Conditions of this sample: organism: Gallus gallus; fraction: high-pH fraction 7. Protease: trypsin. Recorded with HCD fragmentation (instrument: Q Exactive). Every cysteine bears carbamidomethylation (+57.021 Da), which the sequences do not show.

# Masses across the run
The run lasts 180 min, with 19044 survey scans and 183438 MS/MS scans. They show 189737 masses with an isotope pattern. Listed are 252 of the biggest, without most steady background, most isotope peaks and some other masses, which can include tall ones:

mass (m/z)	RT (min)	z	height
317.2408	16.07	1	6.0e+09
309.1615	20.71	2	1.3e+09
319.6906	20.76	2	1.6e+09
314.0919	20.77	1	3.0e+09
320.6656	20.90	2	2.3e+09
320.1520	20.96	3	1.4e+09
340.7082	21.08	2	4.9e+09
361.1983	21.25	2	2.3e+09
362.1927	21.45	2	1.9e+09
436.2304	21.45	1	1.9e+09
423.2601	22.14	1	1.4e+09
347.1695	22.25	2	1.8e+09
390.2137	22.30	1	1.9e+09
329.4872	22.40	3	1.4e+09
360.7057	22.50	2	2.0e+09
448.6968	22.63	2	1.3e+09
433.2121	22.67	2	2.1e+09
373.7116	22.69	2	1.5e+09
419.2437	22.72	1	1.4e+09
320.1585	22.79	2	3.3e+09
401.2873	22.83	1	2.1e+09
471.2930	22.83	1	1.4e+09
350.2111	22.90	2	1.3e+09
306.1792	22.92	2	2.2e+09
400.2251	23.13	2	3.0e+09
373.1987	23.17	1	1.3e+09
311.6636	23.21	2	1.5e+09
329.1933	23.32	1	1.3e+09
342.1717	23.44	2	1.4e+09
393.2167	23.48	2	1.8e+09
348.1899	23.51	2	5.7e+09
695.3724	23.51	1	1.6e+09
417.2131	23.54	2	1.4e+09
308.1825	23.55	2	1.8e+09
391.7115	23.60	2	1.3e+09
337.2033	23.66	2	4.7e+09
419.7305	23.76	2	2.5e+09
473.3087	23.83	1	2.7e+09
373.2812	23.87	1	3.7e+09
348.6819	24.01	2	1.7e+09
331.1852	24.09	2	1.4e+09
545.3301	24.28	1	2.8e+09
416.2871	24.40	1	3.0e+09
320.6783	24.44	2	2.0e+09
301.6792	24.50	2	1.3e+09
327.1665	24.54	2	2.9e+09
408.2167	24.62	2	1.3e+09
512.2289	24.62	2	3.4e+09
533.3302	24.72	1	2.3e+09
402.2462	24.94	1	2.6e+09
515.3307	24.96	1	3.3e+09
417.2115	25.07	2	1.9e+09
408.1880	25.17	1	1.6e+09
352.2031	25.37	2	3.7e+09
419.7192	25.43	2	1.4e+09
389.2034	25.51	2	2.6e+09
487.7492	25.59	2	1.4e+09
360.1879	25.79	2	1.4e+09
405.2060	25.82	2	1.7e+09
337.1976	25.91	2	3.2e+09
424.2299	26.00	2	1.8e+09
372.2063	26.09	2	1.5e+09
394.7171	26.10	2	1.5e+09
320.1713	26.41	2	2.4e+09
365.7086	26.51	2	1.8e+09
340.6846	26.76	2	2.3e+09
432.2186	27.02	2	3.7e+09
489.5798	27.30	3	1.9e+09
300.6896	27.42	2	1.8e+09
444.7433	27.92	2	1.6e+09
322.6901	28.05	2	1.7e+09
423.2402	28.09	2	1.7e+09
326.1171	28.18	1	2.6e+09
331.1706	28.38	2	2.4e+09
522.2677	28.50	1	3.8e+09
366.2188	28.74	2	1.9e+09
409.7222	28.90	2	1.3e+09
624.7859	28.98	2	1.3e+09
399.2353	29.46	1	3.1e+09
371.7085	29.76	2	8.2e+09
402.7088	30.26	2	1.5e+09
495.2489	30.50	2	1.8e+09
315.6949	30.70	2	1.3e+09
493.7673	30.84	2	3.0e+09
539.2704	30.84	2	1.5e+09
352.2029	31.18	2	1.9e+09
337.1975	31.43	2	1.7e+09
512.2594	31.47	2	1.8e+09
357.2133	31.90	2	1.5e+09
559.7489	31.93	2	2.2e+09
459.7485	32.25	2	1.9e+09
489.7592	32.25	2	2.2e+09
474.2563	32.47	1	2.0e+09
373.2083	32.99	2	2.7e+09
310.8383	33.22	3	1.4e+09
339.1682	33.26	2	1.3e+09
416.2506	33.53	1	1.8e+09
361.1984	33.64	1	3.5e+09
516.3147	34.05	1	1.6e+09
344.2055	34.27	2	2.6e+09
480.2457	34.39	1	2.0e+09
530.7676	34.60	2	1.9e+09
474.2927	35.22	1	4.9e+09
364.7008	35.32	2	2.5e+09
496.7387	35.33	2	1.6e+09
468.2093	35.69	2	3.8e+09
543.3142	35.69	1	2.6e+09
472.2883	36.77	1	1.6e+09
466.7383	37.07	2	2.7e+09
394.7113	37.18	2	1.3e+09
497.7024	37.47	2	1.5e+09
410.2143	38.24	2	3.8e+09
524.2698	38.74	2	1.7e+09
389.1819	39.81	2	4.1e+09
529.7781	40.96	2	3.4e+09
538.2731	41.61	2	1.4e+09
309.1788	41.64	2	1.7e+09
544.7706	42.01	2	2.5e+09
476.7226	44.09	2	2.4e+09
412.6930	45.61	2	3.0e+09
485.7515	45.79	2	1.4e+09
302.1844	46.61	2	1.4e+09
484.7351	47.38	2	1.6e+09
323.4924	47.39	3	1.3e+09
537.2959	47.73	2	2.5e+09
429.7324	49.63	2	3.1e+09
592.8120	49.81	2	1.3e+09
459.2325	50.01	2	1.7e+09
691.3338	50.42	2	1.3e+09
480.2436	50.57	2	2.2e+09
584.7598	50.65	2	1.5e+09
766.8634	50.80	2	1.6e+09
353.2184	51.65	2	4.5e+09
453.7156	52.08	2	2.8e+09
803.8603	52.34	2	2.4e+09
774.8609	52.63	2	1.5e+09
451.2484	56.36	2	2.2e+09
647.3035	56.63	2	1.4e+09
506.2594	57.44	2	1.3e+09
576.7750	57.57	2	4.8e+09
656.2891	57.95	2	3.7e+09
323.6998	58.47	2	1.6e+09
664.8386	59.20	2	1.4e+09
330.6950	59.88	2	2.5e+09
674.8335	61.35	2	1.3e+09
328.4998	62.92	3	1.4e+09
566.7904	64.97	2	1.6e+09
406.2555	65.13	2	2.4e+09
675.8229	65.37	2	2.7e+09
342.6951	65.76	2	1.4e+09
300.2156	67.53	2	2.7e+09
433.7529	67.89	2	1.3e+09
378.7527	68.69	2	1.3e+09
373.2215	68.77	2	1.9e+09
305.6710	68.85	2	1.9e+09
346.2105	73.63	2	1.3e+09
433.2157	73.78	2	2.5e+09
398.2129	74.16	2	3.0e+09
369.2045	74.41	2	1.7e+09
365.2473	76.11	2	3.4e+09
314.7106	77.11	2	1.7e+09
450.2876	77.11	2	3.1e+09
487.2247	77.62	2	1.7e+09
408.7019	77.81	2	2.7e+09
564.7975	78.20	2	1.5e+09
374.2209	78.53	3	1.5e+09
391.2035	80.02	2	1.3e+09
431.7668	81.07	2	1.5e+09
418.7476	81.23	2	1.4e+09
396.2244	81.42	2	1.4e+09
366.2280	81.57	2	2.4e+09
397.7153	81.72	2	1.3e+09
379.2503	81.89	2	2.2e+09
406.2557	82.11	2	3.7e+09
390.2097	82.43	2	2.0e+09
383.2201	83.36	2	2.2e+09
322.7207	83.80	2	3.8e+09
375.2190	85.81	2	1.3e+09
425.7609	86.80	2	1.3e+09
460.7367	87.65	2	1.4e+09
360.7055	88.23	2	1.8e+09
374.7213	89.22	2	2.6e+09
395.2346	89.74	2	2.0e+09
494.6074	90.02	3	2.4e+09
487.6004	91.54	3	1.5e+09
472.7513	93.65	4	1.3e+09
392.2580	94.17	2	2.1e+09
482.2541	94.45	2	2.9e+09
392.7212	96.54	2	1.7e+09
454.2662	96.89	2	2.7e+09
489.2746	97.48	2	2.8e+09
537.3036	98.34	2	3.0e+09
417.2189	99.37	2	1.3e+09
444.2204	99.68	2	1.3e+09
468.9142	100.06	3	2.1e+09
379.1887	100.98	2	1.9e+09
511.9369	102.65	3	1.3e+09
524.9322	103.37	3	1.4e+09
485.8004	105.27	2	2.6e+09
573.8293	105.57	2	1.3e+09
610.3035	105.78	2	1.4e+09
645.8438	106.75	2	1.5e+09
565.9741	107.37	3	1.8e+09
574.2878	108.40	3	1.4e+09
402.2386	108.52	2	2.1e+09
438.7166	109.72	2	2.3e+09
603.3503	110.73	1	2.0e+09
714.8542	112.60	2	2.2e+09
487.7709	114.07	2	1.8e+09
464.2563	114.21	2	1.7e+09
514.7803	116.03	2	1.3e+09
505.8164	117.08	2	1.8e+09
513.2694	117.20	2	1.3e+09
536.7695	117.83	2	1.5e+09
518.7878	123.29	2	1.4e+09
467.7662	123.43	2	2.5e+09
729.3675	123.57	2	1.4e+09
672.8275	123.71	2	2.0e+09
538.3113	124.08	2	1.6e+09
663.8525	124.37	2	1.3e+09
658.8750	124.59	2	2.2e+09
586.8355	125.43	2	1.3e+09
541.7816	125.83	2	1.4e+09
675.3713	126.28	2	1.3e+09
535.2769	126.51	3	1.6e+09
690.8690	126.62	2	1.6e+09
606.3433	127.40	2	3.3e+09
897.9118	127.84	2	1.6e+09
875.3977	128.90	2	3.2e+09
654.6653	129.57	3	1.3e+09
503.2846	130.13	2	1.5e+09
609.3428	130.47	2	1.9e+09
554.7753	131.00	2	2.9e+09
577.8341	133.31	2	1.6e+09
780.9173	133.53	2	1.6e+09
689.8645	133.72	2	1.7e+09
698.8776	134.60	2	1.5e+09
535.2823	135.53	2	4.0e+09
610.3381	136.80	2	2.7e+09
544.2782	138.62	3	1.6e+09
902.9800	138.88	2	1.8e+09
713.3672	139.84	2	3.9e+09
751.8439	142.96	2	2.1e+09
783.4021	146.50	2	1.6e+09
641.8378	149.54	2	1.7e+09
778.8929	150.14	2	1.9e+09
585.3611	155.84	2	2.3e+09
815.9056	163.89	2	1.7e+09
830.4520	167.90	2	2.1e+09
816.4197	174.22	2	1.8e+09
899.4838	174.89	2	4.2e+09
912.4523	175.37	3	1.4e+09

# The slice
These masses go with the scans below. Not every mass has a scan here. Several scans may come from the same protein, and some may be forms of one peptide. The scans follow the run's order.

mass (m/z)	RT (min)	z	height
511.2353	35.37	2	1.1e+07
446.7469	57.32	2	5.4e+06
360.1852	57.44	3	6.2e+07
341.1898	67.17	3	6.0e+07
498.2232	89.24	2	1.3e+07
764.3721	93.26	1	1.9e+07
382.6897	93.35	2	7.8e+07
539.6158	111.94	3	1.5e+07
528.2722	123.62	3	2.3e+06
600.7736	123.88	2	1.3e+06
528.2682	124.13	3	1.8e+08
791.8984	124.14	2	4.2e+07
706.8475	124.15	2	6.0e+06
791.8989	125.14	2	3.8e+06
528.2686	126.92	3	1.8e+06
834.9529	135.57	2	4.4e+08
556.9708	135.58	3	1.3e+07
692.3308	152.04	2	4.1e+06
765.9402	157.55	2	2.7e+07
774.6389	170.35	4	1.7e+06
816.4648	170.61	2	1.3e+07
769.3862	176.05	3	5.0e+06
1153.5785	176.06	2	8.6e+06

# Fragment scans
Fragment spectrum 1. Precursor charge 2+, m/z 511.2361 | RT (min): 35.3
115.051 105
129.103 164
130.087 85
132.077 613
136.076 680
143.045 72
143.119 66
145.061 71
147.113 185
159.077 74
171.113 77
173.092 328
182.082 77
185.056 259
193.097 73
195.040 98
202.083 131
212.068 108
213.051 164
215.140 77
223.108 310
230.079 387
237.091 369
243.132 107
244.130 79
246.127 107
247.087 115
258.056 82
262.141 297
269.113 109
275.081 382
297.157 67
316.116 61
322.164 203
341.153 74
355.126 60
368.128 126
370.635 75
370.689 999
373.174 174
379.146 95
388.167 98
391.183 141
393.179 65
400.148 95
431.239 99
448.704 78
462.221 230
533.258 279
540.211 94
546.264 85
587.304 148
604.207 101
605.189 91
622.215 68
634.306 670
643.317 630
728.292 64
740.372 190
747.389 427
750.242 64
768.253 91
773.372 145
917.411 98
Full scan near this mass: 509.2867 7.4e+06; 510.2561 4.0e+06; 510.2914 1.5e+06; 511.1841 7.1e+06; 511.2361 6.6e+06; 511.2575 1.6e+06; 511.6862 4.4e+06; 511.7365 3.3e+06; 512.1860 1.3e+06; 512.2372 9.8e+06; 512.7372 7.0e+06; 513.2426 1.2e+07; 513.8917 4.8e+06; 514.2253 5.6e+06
Interpreted peaks:
y1+ +K: 147.113
y2+ +D: 262.141
y3+ +E: 391.183
y4+ +A: 462.221
y5+ +A: 533.258
y6+ +T: 634.306
y7+ +L: 747.389
b2+ +NC: 275.081
b3+ +L: 388.167
y1-H2O+: 129.103
y1-NH3+: 130.087
y2-H2O+: 244.130
y3-H2O+: 373.174
b2-NH3+: 258.056
a2+: 247.087
AED internal: 316.116
Top hit: NCLTAAEDK
Confidence: 0.99
Not ruled out: none

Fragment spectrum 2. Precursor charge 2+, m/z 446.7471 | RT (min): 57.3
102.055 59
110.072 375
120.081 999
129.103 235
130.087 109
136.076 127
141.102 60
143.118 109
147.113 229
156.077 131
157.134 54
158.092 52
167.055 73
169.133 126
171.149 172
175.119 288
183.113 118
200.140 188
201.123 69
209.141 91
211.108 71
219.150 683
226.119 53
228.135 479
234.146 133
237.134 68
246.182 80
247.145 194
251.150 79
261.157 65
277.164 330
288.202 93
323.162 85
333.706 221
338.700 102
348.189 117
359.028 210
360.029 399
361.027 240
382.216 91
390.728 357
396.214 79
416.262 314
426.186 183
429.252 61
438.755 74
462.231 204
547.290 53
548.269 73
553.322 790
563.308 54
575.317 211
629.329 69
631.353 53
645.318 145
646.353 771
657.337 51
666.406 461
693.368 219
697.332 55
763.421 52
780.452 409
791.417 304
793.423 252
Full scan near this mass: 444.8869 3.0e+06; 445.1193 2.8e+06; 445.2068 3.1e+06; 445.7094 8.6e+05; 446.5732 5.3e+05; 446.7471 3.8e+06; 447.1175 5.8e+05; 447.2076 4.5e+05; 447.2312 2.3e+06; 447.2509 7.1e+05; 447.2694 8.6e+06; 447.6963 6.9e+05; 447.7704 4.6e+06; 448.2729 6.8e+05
Interpreted peaks:
y1+ +K: 147.113
y2+ +S: 234.146
y3+ +N: 348.189
y4+ +N: 462.231
y5+ +I: 575.317
y6+ +A: 646.353
y7+ +F: 793.423
b2+ +VF: 247.145
y1-H2O+: 129.103
y1-NH3+: 130.087
y6-NH3+: 629.329
a2+: 219.150
F immonium: 120.081
Top hit: VFAINNSK
Confidence: 0.99
Not ruled out: none

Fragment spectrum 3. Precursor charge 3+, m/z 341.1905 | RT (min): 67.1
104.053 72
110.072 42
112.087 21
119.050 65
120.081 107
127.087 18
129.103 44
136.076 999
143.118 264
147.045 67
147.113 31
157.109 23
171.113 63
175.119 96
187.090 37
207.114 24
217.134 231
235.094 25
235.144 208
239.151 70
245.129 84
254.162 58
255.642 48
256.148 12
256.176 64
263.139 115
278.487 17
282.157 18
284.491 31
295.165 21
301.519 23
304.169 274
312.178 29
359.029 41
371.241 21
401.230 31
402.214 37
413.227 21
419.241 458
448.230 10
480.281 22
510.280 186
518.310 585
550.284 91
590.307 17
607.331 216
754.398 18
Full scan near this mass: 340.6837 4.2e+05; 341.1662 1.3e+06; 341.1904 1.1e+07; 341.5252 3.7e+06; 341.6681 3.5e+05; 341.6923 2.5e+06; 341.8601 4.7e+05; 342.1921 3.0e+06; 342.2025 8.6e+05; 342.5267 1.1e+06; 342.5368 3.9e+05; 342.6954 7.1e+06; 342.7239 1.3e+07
Interpreted peaks:
y1+ +R: 175.119
y2+ +H: 312.178
y3+ +T: 413.227
y3++: 207.114
y4+ +P: 510.280
y4++: 255.642
y5+ +P: 607.331
y5++: 304.169
y6+ +F: 754.398
y7+++ +P: 284.491
b2+ +AV: 171.113
y1-H2O+: 157.109
y5-NH3+: 590.307
y5-H2O++: 295.165
a2+: 143.118
H immonium: 110.072
R-NH3 immonium: 112.087
F immonium: 120.081
Top hit: AVPFPPTHR
Confidence: 0.99
Not ruled out: none

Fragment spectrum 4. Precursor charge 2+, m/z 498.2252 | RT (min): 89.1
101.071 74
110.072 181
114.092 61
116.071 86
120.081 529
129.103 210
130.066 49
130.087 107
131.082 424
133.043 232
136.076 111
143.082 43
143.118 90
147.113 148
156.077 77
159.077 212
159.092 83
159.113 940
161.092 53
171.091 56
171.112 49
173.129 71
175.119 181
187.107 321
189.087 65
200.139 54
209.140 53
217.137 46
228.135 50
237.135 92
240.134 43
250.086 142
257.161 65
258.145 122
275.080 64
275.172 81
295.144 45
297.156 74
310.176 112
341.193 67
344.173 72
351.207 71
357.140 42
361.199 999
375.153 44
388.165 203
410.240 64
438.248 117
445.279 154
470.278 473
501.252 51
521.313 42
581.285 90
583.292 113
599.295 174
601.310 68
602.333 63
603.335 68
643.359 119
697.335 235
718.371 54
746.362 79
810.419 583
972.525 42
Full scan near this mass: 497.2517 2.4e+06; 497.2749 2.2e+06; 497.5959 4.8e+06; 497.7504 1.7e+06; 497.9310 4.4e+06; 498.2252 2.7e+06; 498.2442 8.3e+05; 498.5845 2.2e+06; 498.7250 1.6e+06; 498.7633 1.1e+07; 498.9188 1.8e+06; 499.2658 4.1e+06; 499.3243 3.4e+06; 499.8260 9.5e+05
Interpreted peaks:
y2+ +CA: 250.086
b2+ +HV: 237.135
b6+: 599.295
b7+ +F: 746.362
b6-H2O+: 581.285
a2+: 209.140
a7+: 718.371
H immonium: 110.072
F immonium: 120.081
C(cam) immonium: 133.043
Top hit: HVFGSAFCA
Confidence: 0.45
Not ruled out: none

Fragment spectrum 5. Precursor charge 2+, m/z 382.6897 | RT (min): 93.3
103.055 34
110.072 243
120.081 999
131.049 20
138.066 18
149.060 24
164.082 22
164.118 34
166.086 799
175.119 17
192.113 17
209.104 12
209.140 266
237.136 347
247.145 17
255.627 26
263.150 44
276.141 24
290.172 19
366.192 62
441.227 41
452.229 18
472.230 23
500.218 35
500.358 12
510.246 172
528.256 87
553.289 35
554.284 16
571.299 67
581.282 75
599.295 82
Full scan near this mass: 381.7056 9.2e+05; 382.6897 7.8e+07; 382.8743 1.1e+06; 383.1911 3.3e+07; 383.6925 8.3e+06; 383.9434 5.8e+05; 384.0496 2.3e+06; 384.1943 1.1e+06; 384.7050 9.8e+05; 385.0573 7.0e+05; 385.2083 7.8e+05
Interpreted peaks:
y1+ +F: 166.086
b2+ +HV: 237.136
b4+ +FG: 441.227
b5+ +S: 528.256
b6+ +A: 599.295
b3-H2O+: 366.192
b5-H2O+: 510.246
b5-H2O++: 255.627
b6-H2O+: 581.282
a2+: 209.140
a6+: 571.299
VF internal: 247.145
H immonium: 110.072
F immonium: 120.081
Top hit: HVFGSAF
Confidence: 0.95
Not ruled out: none

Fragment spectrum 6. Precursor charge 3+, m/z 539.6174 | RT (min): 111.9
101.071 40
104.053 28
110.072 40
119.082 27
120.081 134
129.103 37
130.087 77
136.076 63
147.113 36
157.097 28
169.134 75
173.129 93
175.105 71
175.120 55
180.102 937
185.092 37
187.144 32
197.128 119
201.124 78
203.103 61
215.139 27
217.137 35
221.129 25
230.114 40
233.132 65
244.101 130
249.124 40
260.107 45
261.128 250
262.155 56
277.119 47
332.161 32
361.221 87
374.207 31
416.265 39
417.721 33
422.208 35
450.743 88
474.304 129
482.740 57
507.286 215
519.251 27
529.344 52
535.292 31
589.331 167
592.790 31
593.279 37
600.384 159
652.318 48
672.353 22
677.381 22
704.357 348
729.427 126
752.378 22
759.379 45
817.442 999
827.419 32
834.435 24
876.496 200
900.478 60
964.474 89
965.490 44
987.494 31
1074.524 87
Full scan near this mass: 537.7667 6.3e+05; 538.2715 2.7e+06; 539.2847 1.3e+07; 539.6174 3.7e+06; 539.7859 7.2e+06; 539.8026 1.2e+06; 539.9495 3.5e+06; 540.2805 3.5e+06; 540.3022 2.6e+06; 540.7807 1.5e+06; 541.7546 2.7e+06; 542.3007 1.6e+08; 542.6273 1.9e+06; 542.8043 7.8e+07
Interpreted peaks:
y1+ +K: 147.113
y4+ +GSM: 422.208
y5+ +I: 535.292
y6+ +H: 672.353
y7+ +S: 759.379
y9+ +DI: 987.494
y10+ +S: 1074.524
y12++ +TQ: 652.318
y14++ +SL: 752.378
b2+ +LS: 201.124
y1-H2O+: 129.103
y1-NH3+: 130.087
y2-NH3+: 261.128
y11-H2O++: 592.790
y11-NH3++: 593.279
a2+: 173.129
Q immonium: 101.071
M immonium: 104.053
H immonium: 110.072
Top hit: LSLTQSDISHIGSMK
Confidence: 0.99
Not ruled out: none
Probable co-eluting peptide: LM[Oxidation]LDDIVSR/2 at m/z 539.28, with y1+ 175.120, y3+ 361.221, y4+ 474.304, y5+ 589.331, y6+ 704.357, y7+ 817.442, y8+ 964.474

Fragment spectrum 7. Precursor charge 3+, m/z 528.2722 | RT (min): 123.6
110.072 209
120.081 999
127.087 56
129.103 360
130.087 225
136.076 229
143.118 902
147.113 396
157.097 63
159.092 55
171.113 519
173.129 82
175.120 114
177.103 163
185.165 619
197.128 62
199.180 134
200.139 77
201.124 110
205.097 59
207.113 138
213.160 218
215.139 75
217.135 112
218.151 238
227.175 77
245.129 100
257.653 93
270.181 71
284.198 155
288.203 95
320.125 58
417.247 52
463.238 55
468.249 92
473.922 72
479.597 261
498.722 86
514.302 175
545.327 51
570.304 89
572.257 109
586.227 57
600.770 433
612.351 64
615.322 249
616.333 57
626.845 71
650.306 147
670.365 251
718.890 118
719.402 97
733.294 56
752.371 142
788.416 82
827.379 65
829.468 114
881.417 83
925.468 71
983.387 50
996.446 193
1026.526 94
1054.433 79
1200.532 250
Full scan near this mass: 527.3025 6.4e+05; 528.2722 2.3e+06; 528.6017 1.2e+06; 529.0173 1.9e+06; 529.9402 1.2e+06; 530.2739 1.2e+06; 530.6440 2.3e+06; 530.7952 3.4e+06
Interpreted peaks:
y1+ +K: 147.113
y2+ +A: 218.151
y4+ +SY: 468.249
y5+ +F: 615.322
y6+ +H: 752.371
y7+ +E: 881.417
y8+ +D: 996.446
y8++: 498.722
y9++ +F: 572.257
y10+ +G: 1200.532
y10++: 600.770
y11++ +V: 650.306
b2+ +AV: 171.113
b3+ +L: 284.198
y1-H2O+: 129.103
y1-NH3+: 130.087
y2-H2O+: 200.139
y2-NH3+: 201.124
a2+: 143.118
VG internal: 157.097
GF-CO internal: 177.103
VL-CO internal: 185.165
GF internal: 205.097
VL internal: 213.160
LVG internal: 270.181
GFD internal: 320.125
H immonium: 110.072
F immonium: 120.081
Y immonium: 136.076
Top hit: AVLVGFDEHFSYAK
Confidence: 0.90
Not ruled out: none

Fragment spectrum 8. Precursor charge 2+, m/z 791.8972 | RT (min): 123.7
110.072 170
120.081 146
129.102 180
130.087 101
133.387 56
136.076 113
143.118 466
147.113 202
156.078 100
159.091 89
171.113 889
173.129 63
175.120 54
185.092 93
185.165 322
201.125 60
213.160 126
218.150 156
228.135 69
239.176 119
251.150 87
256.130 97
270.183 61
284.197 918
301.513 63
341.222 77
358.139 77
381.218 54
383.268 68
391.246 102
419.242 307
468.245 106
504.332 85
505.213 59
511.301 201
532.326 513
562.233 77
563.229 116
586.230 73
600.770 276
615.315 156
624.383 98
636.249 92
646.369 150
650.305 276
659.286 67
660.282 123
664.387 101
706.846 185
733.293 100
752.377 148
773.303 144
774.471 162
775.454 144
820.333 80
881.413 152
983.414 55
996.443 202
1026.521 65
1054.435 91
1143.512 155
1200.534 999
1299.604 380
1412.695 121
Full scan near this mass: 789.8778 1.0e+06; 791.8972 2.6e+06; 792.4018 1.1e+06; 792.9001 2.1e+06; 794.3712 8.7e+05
Same neutral mass as scan 7, at another charge and at about the same time. Recurring here: scan 7's y4+, y5+, y6+, y7+, y8+, y10+, y10++ and y11++.
Interpreted peaks:
y1+ +K: 147.113
y2+ +A: 218.150
y3+ +Y: 381.218
y4+ +S: 468.245
y5+ +F: 615.315
y6+ +H: 752.377
y7+ +E: 881.413
y8+ +D: 996.443
y9+ +F: 1143.512
y10+ +G: 1200.534
y10++: 600.770
y11+ +V: 1299.604
y11++: 650.305
y12+ +L: 1412.695
y12++: 706.846
b2+ +AV: 171.113
b3+ +L: 284.197
b4+ +V: 383.268
y1-H2O+: 129.102
y1-NH3+: 130.087
y2-NH3+: 201.125
a2+: 143.118
VL-CO internal: 185.165
VL internal: 213.160
LVG internal: 270.183
H immonium: 110.072
F immonium: 120.081
Y immonium: 136.076
Top hit: AVLVGFDEHFSYAK
Confidence: 0.99
Not ruled out: none

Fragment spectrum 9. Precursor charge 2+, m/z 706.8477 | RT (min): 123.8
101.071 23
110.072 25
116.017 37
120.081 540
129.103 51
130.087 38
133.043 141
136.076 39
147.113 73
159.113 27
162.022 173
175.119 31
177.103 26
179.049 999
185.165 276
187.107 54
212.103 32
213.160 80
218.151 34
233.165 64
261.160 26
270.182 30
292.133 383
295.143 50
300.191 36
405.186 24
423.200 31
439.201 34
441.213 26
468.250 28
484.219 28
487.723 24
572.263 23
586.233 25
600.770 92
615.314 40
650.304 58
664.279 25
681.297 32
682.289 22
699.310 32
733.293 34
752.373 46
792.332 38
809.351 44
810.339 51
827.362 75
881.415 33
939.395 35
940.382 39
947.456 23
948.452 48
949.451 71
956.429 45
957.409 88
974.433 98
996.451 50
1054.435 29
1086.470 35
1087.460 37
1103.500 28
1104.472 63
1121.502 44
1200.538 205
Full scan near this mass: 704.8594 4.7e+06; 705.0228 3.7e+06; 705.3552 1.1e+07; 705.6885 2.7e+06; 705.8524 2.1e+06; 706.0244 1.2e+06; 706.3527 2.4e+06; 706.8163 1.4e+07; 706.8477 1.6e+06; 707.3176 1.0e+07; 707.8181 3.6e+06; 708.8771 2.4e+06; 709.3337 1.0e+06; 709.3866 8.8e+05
Compared with scan 8, the neutral mass is about 170.10 Da lighter. The two peak together, so the shorter may have broken off the longer in the ion source. Recurring here: scan 8's y4+, y5+, y6+, y7+, y8+, y10+, y10++ and y11++.
Interpreted peaks:
y1+ +K: 147.113
y2+ +A: 218.151
y4+ +SY: 468.250
y5+ +F: 615.314
y6+ +H: 752.373
y7+ +E: 881.415
y7++: 441.213
y8+ +D: 996.451
y9++ +F: 572.263
y10+ +G: 1200.538
y10++: 600.770
y11++ +V: 650.304
b2+ +LV: 213.160
b3+ +G: 270.182
y1-H2O+: 129.103
y1-NH3+: 130.087
a2+: 185.165
H immonium: 110.072
F immonium: 120.081
Y immonium: 136.076
Top hit: LVGFDEHFSYAK
Confidence: 0.99
Not ruled out: none

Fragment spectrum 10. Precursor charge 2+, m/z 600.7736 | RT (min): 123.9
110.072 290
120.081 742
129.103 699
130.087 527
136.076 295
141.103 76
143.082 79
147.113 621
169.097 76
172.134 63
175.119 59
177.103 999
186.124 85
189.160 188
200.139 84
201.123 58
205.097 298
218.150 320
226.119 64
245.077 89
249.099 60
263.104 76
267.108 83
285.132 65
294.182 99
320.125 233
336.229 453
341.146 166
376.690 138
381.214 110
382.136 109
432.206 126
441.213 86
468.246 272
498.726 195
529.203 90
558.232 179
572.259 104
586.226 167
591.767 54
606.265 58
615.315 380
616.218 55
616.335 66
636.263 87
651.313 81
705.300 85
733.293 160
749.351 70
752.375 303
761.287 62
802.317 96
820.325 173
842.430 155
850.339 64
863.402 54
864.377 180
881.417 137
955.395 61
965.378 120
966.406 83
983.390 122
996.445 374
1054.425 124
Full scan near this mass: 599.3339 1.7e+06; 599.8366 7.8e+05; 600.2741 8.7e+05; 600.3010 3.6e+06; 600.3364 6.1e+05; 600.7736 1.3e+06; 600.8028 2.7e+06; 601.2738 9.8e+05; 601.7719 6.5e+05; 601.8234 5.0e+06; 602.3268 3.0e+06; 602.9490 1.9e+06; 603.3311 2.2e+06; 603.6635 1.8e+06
Relative to scan 9, the neutral mass is about 212.15 Da lighter. Recurring here: scan 9's y2+, y4+, y5+, y6+, y7+, y7++, y8+ and y9++.
Interpreted peaks:
y1+ +K: 147.113
y2+ +A: 218.150
y3+ +Y: 381.214
y4+ +S: 468.246
y5+ +F: 615.315
y6+ +H: 752.375
y6++: 376.690
y7+ +E: 881.417
y7++: 441.213
y8+ +D: 996.445
y8++: 498.726
y9++ +F: 572.259
b2+ +GF: 205.097
b3+ +D: 320.125
b5+ +EH: 586.226
b6+ +F: 733.293
b7+ +S: 820.325
b8+ +Y: 983.390
b9+ +A: 1054.425
y1-H2O+: 129.103
y1-NH3+: 130.087
y2-H2O+: 200.139
y2-NH3+: 201.123
y7-H2O+: 863.402
y7-H2O++: 432.206
b7-H2O+: 802.317
b8-H2O+: 965.378
a2+: 177.103
a5+: 558.232
a6+: 705.300
a8+: 955.395
precursor-H2O++: 591.767
DE internal: 245.077
EH-H2O internal: 249.099
FD internal: 263.104
EH internal: 267.108
DEH internal: 382.136
FDEH internal: 529.203
H immonium: 110.072
F immonium: 120.081
Y immonium: 136.076
Top hit: GFDEHFSYAK
Confidence: 0.90
Not ruled out: none

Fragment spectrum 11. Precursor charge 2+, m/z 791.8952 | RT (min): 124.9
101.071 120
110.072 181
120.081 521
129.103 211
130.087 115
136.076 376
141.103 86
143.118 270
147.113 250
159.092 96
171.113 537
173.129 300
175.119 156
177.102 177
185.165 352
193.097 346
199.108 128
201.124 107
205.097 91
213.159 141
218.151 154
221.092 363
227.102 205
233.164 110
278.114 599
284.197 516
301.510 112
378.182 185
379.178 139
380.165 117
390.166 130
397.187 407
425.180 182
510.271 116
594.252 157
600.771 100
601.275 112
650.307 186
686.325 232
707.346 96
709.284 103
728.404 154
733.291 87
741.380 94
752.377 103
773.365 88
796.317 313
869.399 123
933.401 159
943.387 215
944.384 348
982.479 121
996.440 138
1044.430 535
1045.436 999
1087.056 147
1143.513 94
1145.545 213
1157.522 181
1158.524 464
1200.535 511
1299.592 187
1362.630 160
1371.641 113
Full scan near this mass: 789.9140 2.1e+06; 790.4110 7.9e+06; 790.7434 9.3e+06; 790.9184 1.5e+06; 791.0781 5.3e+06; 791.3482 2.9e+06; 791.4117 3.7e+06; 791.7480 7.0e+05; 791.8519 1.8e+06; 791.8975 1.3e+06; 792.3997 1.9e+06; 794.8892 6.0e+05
The same precursor as scan 8. Recurring here: that scan's y2+, y6+, y8+, y9+, y10+, y10++, y11+ and y11++.
Interpreted peaks:
y1+ +K: 147.113
y2+ +A: 218.151
y6+: 752.377
y8+ +DE: 996.440
y9+ +F: 1143.513
y10+ +G: 1200.535
y10++: 600.771
y11+ +V: 1299.592
y11++: 650.307
b2+ +AV: 171.113
b3+ +L: 284.197
y1-H2O+: 129.103
y1-NH3+: 130.087
y2-NH3+: 201.124
a2+: 143.118
H immonium: 110.072
F immonium: 120.081
Y immonium: 136.076
y10++ iso1: 601.275
Top hit: AVLVGFDEHFSYAK
Confidence: 0.99
Not ruled out: none
Probable co-eluting peptide: GYGFITFSDSECAK/2 at m/z 791.35, with b2+ 221.092, b3+ 278.114, y3+ 378.182, b4+ 425.180, y5+ 594.252, y6+ 709.284, y7+ 796.317, y8+ 943.387, y9+ 1044.430, y10+ 1157.522

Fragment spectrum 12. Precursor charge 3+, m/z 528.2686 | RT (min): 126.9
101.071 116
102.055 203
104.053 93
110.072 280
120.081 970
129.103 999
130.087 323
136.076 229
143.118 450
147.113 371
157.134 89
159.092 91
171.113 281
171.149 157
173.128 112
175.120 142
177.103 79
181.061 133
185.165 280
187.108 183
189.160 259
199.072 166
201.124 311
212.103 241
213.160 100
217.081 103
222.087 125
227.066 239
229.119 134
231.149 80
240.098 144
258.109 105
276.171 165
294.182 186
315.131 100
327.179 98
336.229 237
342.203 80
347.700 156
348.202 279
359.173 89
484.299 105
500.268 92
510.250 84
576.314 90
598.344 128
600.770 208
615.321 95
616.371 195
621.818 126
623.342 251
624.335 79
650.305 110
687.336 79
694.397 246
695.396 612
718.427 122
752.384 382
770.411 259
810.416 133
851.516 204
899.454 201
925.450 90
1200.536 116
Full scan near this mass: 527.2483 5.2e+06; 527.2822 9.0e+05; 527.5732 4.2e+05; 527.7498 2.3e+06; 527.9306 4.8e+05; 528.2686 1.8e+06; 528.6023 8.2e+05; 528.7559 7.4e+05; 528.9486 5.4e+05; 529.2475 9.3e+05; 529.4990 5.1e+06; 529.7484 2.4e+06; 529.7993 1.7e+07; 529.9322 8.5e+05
The same neutral mass as scan 8, in a different charge state, but 3 min later. Shared peaks include that scan's b2+, y1+, y5+, y10+, y10++ and y11++.
Interpreted peaks:
y1+ +K: 147.113
y5+: 615.321
y10+: 1200.536
y10++: 600.770
y11++ +V: 650.305
b2+ +AV: 171.113
y1-H2O+: 129.103
y1-NH3+: 130.087
y2-NH3+: 201.124
a2+: 143.118
E immonium: 102.055
H immonium: 110.072
F immonium: 120.081
Y immonium: 136.076
Top hit: AVLVGFDEHFSYAK
Confidence: 0.90
Not ruled out: none

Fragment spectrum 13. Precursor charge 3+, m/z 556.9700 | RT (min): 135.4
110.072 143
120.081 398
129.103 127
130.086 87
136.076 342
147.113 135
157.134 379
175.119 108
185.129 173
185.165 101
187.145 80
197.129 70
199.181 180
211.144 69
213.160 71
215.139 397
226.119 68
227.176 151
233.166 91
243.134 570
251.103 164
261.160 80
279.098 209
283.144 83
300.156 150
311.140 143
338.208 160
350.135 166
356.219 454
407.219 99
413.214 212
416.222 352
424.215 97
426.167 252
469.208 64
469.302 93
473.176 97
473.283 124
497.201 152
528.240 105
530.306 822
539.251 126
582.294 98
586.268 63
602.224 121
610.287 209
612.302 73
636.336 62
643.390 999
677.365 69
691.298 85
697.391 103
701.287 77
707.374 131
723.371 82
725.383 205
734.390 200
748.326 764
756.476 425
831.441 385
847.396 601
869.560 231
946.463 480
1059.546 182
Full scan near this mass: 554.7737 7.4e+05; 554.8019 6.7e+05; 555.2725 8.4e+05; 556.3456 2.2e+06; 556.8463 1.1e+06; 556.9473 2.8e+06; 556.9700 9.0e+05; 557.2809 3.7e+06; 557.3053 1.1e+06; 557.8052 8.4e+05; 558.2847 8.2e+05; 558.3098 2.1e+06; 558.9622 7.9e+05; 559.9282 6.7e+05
Interpreted peaks:
y1+ +K: 147.113
y6+: 677.365
y7+ +G: 734.390
y8+ +P: 831.441
y8++: 416.222
b2+ +LP: 211.144
b8+: 725.383
y1-H2O+: 129.103
y1-NH3+: 130.086
y8-H2O++: 407.219
b7-H2O+: 636.336
b8-H2O+: 707.374
a8+: 697.391
Top hit: LPLEGGSAIPGTGCLVK
Confidence: 0.90
Not ruled out: none

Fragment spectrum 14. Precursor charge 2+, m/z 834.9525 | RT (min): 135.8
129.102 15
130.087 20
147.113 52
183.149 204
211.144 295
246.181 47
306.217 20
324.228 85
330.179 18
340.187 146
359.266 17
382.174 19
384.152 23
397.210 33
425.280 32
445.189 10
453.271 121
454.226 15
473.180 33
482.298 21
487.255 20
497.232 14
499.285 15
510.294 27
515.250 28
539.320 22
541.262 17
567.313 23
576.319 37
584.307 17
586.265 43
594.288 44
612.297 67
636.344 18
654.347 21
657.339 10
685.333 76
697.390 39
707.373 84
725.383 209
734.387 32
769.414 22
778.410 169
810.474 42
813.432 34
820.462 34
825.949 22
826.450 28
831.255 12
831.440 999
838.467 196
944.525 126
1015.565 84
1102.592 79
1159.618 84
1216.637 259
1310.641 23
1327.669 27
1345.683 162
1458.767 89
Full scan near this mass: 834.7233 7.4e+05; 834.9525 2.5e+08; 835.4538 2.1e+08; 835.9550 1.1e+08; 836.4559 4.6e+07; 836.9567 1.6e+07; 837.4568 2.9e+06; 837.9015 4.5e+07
Same neutral mass as scan 13, in a different charge state and at about the same time. Shared peaks include that scan's b2+, b8+, y1+, y7+ and y8+.
Interpreted peaks:
y1+ +K: 147.113
y2+ +V: 246.181
y3+ +L: 359.266
y5+ +GC: 576.319
y7+ +GT: 734.387
y8+ +P: 831.440
y9+ +I: 944.525
y10+ +A: 1015.565
y11+ +S: 1102.592
y12+ +G: 1159.618
y13+ +G: 1216.637
y14+ +E: 1345.683
y15+ +L: 1458.767
y16++ +P: 778.410
b2+ +LP: 211.144
b3+ +L: 324.228
b4+ +E: 453.271
b5+ +G: 510.294
b6+ +G: 567.313
b7+ +S: 654.347
b8+ +A: 725.383
b9+ +I: 838.467
b14+: 1310.641
y1-H2O+: 129.102
y1-NH3+: 130.087
y8-H2O+: 813.432
y14-H2O+: 1327.669
b3-H2O+: 306.217
b8-H2O+: 707.373
b9-H2O+: 820.462
a2+: 183.149
a4+: 425.280
a5+: 482.298
a6+: 539.320
a8+: 697.390
a9+: 810.474
precursor-H2O++: 825.949
PLE internal: 340.187
PLEG internal: 397.210
PLEGG internal: 454.226
PGTGC internal: 473.180
PLEGGS internal: 541.262
PGTGCL internal: 586.265
precursor-H2O++ iso1: 826.450
Top hit: LPLEGGSAIPGTGCLVK
Confidence: 0.99
Not ruled out: none

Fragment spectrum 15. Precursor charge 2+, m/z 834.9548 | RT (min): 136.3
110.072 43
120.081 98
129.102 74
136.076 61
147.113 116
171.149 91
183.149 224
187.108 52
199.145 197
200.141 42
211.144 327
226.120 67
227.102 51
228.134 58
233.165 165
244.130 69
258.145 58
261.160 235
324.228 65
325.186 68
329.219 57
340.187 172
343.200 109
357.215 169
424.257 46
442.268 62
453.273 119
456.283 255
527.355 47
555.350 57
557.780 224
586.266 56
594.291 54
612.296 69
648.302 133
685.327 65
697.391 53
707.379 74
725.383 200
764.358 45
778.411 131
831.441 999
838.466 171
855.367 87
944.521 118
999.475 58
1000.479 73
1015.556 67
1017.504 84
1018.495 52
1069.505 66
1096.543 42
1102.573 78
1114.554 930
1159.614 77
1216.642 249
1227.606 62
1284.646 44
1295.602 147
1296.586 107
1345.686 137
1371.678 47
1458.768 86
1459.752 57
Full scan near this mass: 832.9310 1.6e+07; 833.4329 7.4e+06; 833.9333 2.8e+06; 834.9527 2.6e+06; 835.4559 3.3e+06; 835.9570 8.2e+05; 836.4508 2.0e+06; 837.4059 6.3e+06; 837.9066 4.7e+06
Same precursor as scan 14. Shared peaks include scan 14's y9+, y10+, y11+, y12+, y13+, y14+, y15+ and y16++.
Interpreted peaks:
y1+ +K: 147.113
y8+: 831.441
y9+ +I: 944.521
y10+ +A: 1015.556
y11+ +S: 1102.573
y12+ +G: 1159.614
y13+ +G: 1216.642
y14+ +E: 1345.686
y15+ +L: 1458.768
y16++ +P: 778.411
b2+ +LP: 211.144
b3+ +L: 324.228
b4+ +E: 453.273
b8+: 725.383
b9+ +I: 838.466
y1-H2O+: 129.102
b8-H2O+: 707.379
a2+: 183.149
a8+: 697.391
PLE internal: 340.187
PGTGCL internal: 586.266
Top hit: LPLEGGSAIPGTGCLVK
Confidence: 0.99
Not ruled out: none

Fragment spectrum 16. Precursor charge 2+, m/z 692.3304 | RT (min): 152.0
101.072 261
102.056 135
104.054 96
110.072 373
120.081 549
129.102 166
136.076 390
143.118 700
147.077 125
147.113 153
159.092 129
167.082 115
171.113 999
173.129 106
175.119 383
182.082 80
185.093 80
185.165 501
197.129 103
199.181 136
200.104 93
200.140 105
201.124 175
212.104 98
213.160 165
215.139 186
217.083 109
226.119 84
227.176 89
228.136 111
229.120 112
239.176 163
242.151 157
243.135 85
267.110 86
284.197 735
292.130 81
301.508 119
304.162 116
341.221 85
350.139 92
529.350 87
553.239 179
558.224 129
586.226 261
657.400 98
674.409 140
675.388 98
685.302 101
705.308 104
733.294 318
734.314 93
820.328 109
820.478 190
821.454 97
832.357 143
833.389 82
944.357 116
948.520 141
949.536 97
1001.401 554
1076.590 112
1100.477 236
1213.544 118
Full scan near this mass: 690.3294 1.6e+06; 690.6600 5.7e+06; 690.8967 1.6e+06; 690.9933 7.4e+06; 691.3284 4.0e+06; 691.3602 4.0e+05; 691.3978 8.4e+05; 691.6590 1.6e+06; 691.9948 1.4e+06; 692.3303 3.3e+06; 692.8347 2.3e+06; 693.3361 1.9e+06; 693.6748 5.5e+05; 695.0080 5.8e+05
Against scan 11, this peptide measures about 199.13 Da lighter. Recurring here: scan 11's b2+ and b3+. Shifted by that mass: that scan's y6+ to 553.239 (y4+ here), y10+ to 1001.401 (y8+ here), y11+ to 1100.477 (y9+ here).
Interpreted peaks:
y1+ +Y: 182.082
y4+ +HFS: 553.239
y8+: 1001.401
y9+ +V: 1100.477
y10+ +L: 1213.544
b2+ +AV: 171.113
b3+ +L: 284.197
a2+: 143.118
VL-CO internal: 185.165
VL internal: 213.160
EH internal: 267.110
E immonium: 102.056
H immonium: 110.072
F immonium: 120.081
Y immonium: 136.076
Top hit: AVLVGFDEHFSY
Confidence: 0.60
Not ruled out: none

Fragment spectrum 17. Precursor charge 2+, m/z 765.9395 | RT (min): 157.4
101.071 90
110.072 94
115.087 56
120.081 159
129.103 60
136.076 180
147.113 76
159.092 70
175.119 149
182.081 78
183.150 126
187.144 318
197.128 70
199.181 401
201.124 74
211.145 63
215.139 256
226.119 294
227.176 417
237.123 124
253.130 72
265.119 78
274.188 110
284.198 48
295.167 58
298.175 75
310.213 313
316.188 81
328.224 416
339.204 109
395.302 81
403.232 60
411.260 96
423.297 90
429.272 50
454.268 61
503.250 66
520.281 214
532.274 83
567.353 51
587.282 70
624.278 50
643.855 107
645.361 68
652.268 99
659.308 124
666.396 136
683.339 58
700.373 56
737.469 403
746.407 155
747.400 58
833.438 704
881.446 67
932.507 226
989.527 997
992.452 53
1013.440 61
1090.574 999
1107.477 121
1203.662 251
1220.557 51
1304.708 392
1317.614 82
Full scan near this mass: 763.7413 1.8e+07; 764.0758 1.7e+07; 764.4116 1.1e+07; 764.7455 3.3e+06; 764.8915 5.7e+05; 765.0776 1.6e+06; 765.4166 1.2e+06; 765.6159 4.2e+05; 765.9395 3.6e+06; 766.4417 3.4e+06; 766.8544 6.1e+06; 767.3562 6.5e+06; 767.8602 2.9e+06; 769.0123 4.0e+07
Interpreted peaks:
y1+ +R: 175.119
y2+ +V: 274.188
y3+ +E: 403.232
y4+ +E: 532.274
y5+ +L: 645.361
y6+ +T: 746.407
y7+ +S: 833.438
y8+ +V: 932.507
y9+ +G: 989.527
y10+ +T: 1090.574
y11+ +L: 1203.662
y12+ +T: 1304.708
b2+ +LL: 227.176
b3+ +T: 328.224
y12-H2O++: 643.855
b3-H2O+: 310.213
b4-H2O+: 423.297
a2+: 199.181
LT-CO internal: 187.144
LT-H2O internal: 197.128
LT internal: 215.139
TLT-H2O internal: 298.175
TLT internal: 316.188
LTLT internal: 429.272
Top hit: LLTLTGVSTLEEVR
Confidence: 0.99
Not ruled out: none

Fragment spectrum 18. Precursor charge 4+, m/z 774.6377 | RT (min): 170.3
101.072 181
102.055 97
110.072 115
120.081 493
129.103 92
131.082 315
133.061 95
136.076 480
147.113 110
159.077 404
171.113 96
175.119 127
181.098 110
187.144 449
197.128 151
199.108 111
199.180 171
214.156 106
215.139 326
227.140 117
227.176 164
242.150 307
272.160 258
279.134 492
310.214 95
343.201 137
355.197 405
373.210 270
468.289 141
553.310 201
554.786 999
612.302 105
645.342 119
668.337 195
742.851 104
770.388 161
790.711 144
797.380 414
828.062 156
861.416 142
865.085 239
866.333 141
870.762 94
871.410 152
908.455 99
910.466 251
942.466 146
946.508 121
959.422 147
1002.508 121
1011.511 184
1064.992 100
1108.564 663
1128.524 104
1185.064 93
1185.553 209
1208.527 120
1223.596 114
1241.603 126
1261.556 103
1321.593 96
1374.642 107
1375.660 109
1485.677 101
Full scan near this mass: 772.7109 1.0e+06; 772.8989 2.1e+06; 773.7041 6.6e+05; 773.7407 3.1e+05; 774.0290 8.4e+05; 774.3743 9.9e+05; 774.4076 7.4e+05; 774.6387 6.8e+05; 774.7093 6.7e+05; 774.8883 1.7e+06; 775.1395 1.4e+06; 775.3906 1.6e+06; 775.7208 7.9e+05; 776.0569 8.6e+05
Interpreted peaks:
y1+ +K: 147.113
y4+ +SYR: 553.310
y5+ +D: 668.337
y6+ +E: 797.380
y7+ +I: 910.466
y8+ +T: 1011.511
y9+ +P: 1108.564
y9++: 554.786
y10+ +D: 1223.596
y10++: 612.302
y18++: 1128.524
y19++ +I: 1185.064
y20++ +L: 1241.603
y20+++: 828.062
y21+++ +Q: 870.762
y22+++ +I: 908.455
b2+ +SA: 159.077
b3+ +L: 272.160
b4+ +T: 373.210
y1-H2O+: 129.103
b4-H2O+: 355.197
b5-H2O+: 468.289
a2+: 131.082
precursor-NH3++++: 770.388
PT-CO internal: 171.113
PT-H2O internal: 181.098
LT-CO internal: 187.144
LT-H2O internal: 197.128
PT internal: 199.108
LI-CO internal: 199.180
IQ-CO internal: 214.156
LT internal: 215.139
LI internal: 227.176
IQ internal: 242.150
TIQ internal: 343.201
Q immonium: 101.072
E immonium: 102.055
H immonium: 110.072
F immonium: 120.081
Y immonium: 136.076
Top hit: SALTIQLIQNHFVDEYDPTIEDSYRK
Confidence: 0.99
Not ruled out: none

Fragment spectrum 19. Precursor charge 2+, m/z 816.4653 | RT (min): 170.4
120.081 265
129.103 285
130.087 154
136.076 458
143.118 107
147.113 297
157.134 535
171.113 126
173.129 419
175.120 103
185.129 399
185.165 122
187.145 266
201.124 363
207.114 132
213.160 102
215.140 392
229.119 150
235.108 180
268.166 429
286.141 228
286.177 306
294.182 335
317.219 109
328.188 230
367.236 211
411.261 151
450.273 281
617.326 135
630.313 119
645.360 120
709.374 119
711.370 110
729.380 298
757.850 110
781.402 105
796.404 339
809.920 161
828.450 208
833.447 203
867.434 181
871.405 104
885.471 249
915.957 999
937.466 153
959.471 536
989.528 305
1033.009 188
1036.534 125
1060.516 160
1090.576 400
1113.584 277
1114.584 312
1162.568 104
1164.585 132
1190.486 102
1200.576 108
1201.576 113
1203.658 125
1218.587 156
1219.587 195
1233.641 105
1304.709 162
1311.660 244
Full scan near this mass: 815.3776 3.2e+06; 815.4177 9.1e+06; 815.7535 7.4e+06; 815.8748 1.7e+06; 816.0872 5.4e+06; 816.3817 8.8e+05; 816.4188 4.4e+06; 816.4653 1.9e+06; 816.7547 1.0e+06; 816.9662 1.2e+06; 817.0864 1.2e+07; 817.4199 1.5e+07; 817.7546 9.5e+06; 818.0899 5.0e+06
Against scan 17, the neutral mass is about 101.05 Da heavier. Shared peaks include that scan's y1+, y5+, y7+, y9+, y10+, y11+ and y12+.
Interpreted peaks:
y1+ +R: 175.120
y5+: 645.360
y7+ +ST: 833.447
y9+ +GV: 989.528
y10+ +T: 1090.576
y11+ +L: 1203.658
y12+ +T: 1304.709
b2+ +TL: 215.140
y6-NH3+: 729.380
b4-H2O+: 411.261
a2+: 187.145
Top hit: TLLTLTGVSTLEEVR
Confidence: 0.99
Not ruled out: none

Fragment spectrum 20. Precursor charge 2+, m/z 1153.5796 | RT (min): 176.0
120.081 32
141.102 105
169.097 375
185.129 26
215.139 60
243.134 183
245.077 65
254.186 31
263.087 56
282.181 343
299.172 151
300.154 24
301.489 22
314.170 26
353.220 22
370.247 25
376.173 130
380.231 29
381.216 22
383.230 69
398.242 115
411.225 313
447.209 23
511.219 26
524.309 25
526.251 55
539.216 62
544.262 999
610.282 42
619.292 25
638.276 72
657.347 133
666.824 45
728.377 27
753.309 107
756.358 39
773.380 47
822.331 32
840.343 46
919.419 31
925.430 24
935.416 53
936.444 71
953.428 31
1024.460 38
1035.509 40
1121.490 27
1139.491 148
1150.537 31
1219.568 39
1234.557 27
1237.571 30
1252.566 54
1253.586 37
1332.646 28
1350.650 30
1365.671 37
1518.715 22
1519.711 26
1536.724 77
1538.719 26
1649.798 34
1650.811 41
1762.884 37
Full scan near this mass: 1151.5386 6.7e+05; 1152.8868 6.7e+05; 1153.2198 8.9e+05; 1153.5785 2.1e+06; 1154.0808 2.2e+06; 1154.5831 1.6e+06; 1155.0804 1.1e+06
Interpreted peaks:
y2+ +ED: 263.087
y3+ +L: 376.173
y4+ +A: 447.209
y5+ +P: 544.262
y6+ +L: 657.347
b3+ +QGL: 299.172
b4+ +V: 398.242
b7+ +PDY: 773.380
b8+ +Y: 936.444
b9+ +V: 1035.509
b10+ +D: 1150.537
b11+ +S: 1237.571
b12+ +I: 1350.650
b14+ +AD: 1536.724
b15+ +L: 1649.798
b16+ +L: 1762.884
y2-H2O+: 245.077
y5-H2O+: 526.251
b4-H2O+: 380.231
b4-NH3+: 381.216
b7-NH3+: 756.358
b8-NH3+: 919.419
b11-H2O+: 1219.568
b12-H2O+: 1332.646
b14-H2O+: 1518.715
b14-NH3+: 1519.711
a4+: 370.247
PA-CO internal: 141.102
PA internal: 169.097
IA internal: 185.129
LE-CO internal: 215.139
LE internal: 243.134
LPA internal: 282.181
IAD internal: 300.154
ALE internal: 314.170
PALE internal: 411.225
PDYY internal: 539.216
PDYYV internal: 638.276
PDYYVD internal: 753.309
b15+ iso1: 1650.811
Top hit: QGLVPDYYVDSIADLLPALED
Confidence: 0.99
Not ruled out: none

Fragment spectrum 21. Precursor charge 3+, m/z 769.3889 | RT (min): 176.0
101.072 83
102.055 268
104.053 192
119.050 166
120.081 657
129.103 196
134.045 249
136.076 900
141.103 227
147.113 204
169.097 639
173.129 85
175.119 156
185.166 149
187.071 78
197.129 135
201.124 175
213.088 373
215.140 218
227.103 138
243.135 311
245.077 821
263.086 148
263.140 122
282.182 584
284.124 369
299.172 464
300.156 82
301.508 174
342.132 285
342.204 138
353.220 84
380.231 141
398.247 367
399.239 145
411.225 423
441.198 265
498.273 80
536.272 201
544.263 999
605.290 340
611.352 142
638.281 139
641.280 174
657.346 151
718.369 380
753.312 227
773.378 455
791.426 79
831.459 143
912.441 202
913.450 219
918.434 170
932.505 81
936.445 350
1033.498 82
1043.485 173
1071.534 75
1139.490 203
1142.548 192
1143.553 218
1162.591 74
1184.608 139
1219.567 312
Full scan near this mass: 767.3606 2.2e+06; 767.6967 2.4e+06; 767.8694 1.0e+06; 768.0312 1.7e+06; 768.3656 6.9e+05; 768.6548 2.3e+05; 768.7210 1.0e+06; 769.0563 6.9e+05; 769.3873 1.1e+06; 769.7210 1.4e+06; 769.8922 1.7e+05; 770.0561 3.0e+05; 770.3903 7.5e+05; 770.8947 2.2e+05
Same neutral mass as scan 20, in a different charge state and at about the same time. The peaks in common include that scan's b3+, b4+, b7+, b8+, y2+, y5+ and y6+.
Interpreted peaks:
y1+ +D: 134.045
y2+ +E: 263.086
y5+ +PAL: 544.263
y6+ +L: 657.346
b3+ +QGL: 299.172
b4+ +V: 398.247
b7+ +PDY: 773.378
b8+ +Y: 936.445
y2-H2O+: 245.077
b4-H2O+: 380.231
b8-H2O+: 918.434
b11-H2O+: 1219.567
a1+: 101.072
LPA internal: 282.182
IAD internal: 300.156
DLL internal: 342.204
PALE internal: 411.225
PDYYV internal: 638.281
PDYYVD internal: 753.312
E immonium: 102.055
Y immonium: 136.076
Top hit: QGLVPDYYVDSIADLLPALED
Confidence: 0.90
Not ruled out: none

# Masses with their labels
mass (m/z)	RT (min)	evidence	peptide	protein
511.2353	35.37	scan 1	NCLTAAEDK	MACROH2A2
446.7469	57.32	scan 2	VFAINNSK	NRAS
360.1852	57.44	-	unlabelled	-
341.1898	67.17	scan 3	AVPFPPTHR	PPP3CB
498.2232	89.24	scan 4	HVFGSAFCA (only a guess)	PGP, if the peptide is right
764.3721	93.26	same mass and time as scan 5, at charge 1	HVFGSAF	PGP
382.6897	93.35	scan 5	HVFGSAF	PGP
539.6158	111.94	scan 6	LSLTQSDISHIGSMK	MACROH2A2
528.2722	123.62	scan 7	AVLVGFDEHFSYAK	PGP
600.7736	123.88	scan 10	GFDEHFSYAK	PGP
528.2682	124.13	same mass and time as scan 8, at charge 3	AVLVGFDEHFSYAK	PGP
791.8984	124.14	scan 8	AVLVGFDEHFSYAK	PGP
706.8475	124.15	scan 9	LVGFDEHFSYAK	PGP
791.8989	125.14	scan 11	AVLVGFDEHFSYAK	PGP
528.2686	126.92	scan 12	AVLVGFDEHFSYAK	PGP
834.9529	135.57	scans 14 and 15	LPLEGGSAIPGTGCLVK	PGP
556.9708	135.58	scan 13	LPLEGGSAIPGTGCLVK	PGP
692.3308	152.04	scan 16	AVLVGFDEHFSY (uncertain)	PGP, if the peptide is right
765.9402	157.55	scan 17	LLTLTGVSTLEEVR	PGP
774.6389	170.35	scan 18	SALTIQLIQNHFVDEYDPTIEDSYRK	NRAS (or a close relative)
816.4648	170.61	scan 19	TLLTLTGVSTLEEVR	PGP
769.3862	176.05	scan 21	QGLVPDYYVDSIADLLPALED	PGP
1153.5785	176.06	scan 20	QGLVPDYYVDSIADLLPALED	PGP

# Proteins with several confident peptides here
- Scans 1 and 6: 2 peptides of Core histone macro-H2A (MACROH2A2, E1BR08). These scans cover residues 197-211 and 296-304 of its 372 residues.
- Scans 2 and 18: 2 peptides of GTPase NRas (NRAS, Q5F352). These scans cover residues 17-42 and 81-88 of its 189 residues. 1 of the peptides could also come from a close relative.
- Scans 5, 7, 8, 9, 10, 11, 12, 13, 14, 15, 17, 19, 20 and 21: 8 peptides of Glycerol-3-phosphate phosphatase (PGP, Q5F4B1). These scans cover residues 89-95, 157-170, 195-211, 267-281 and 292-312 of its 312 residues. Scans 4 and 16 may belong here too.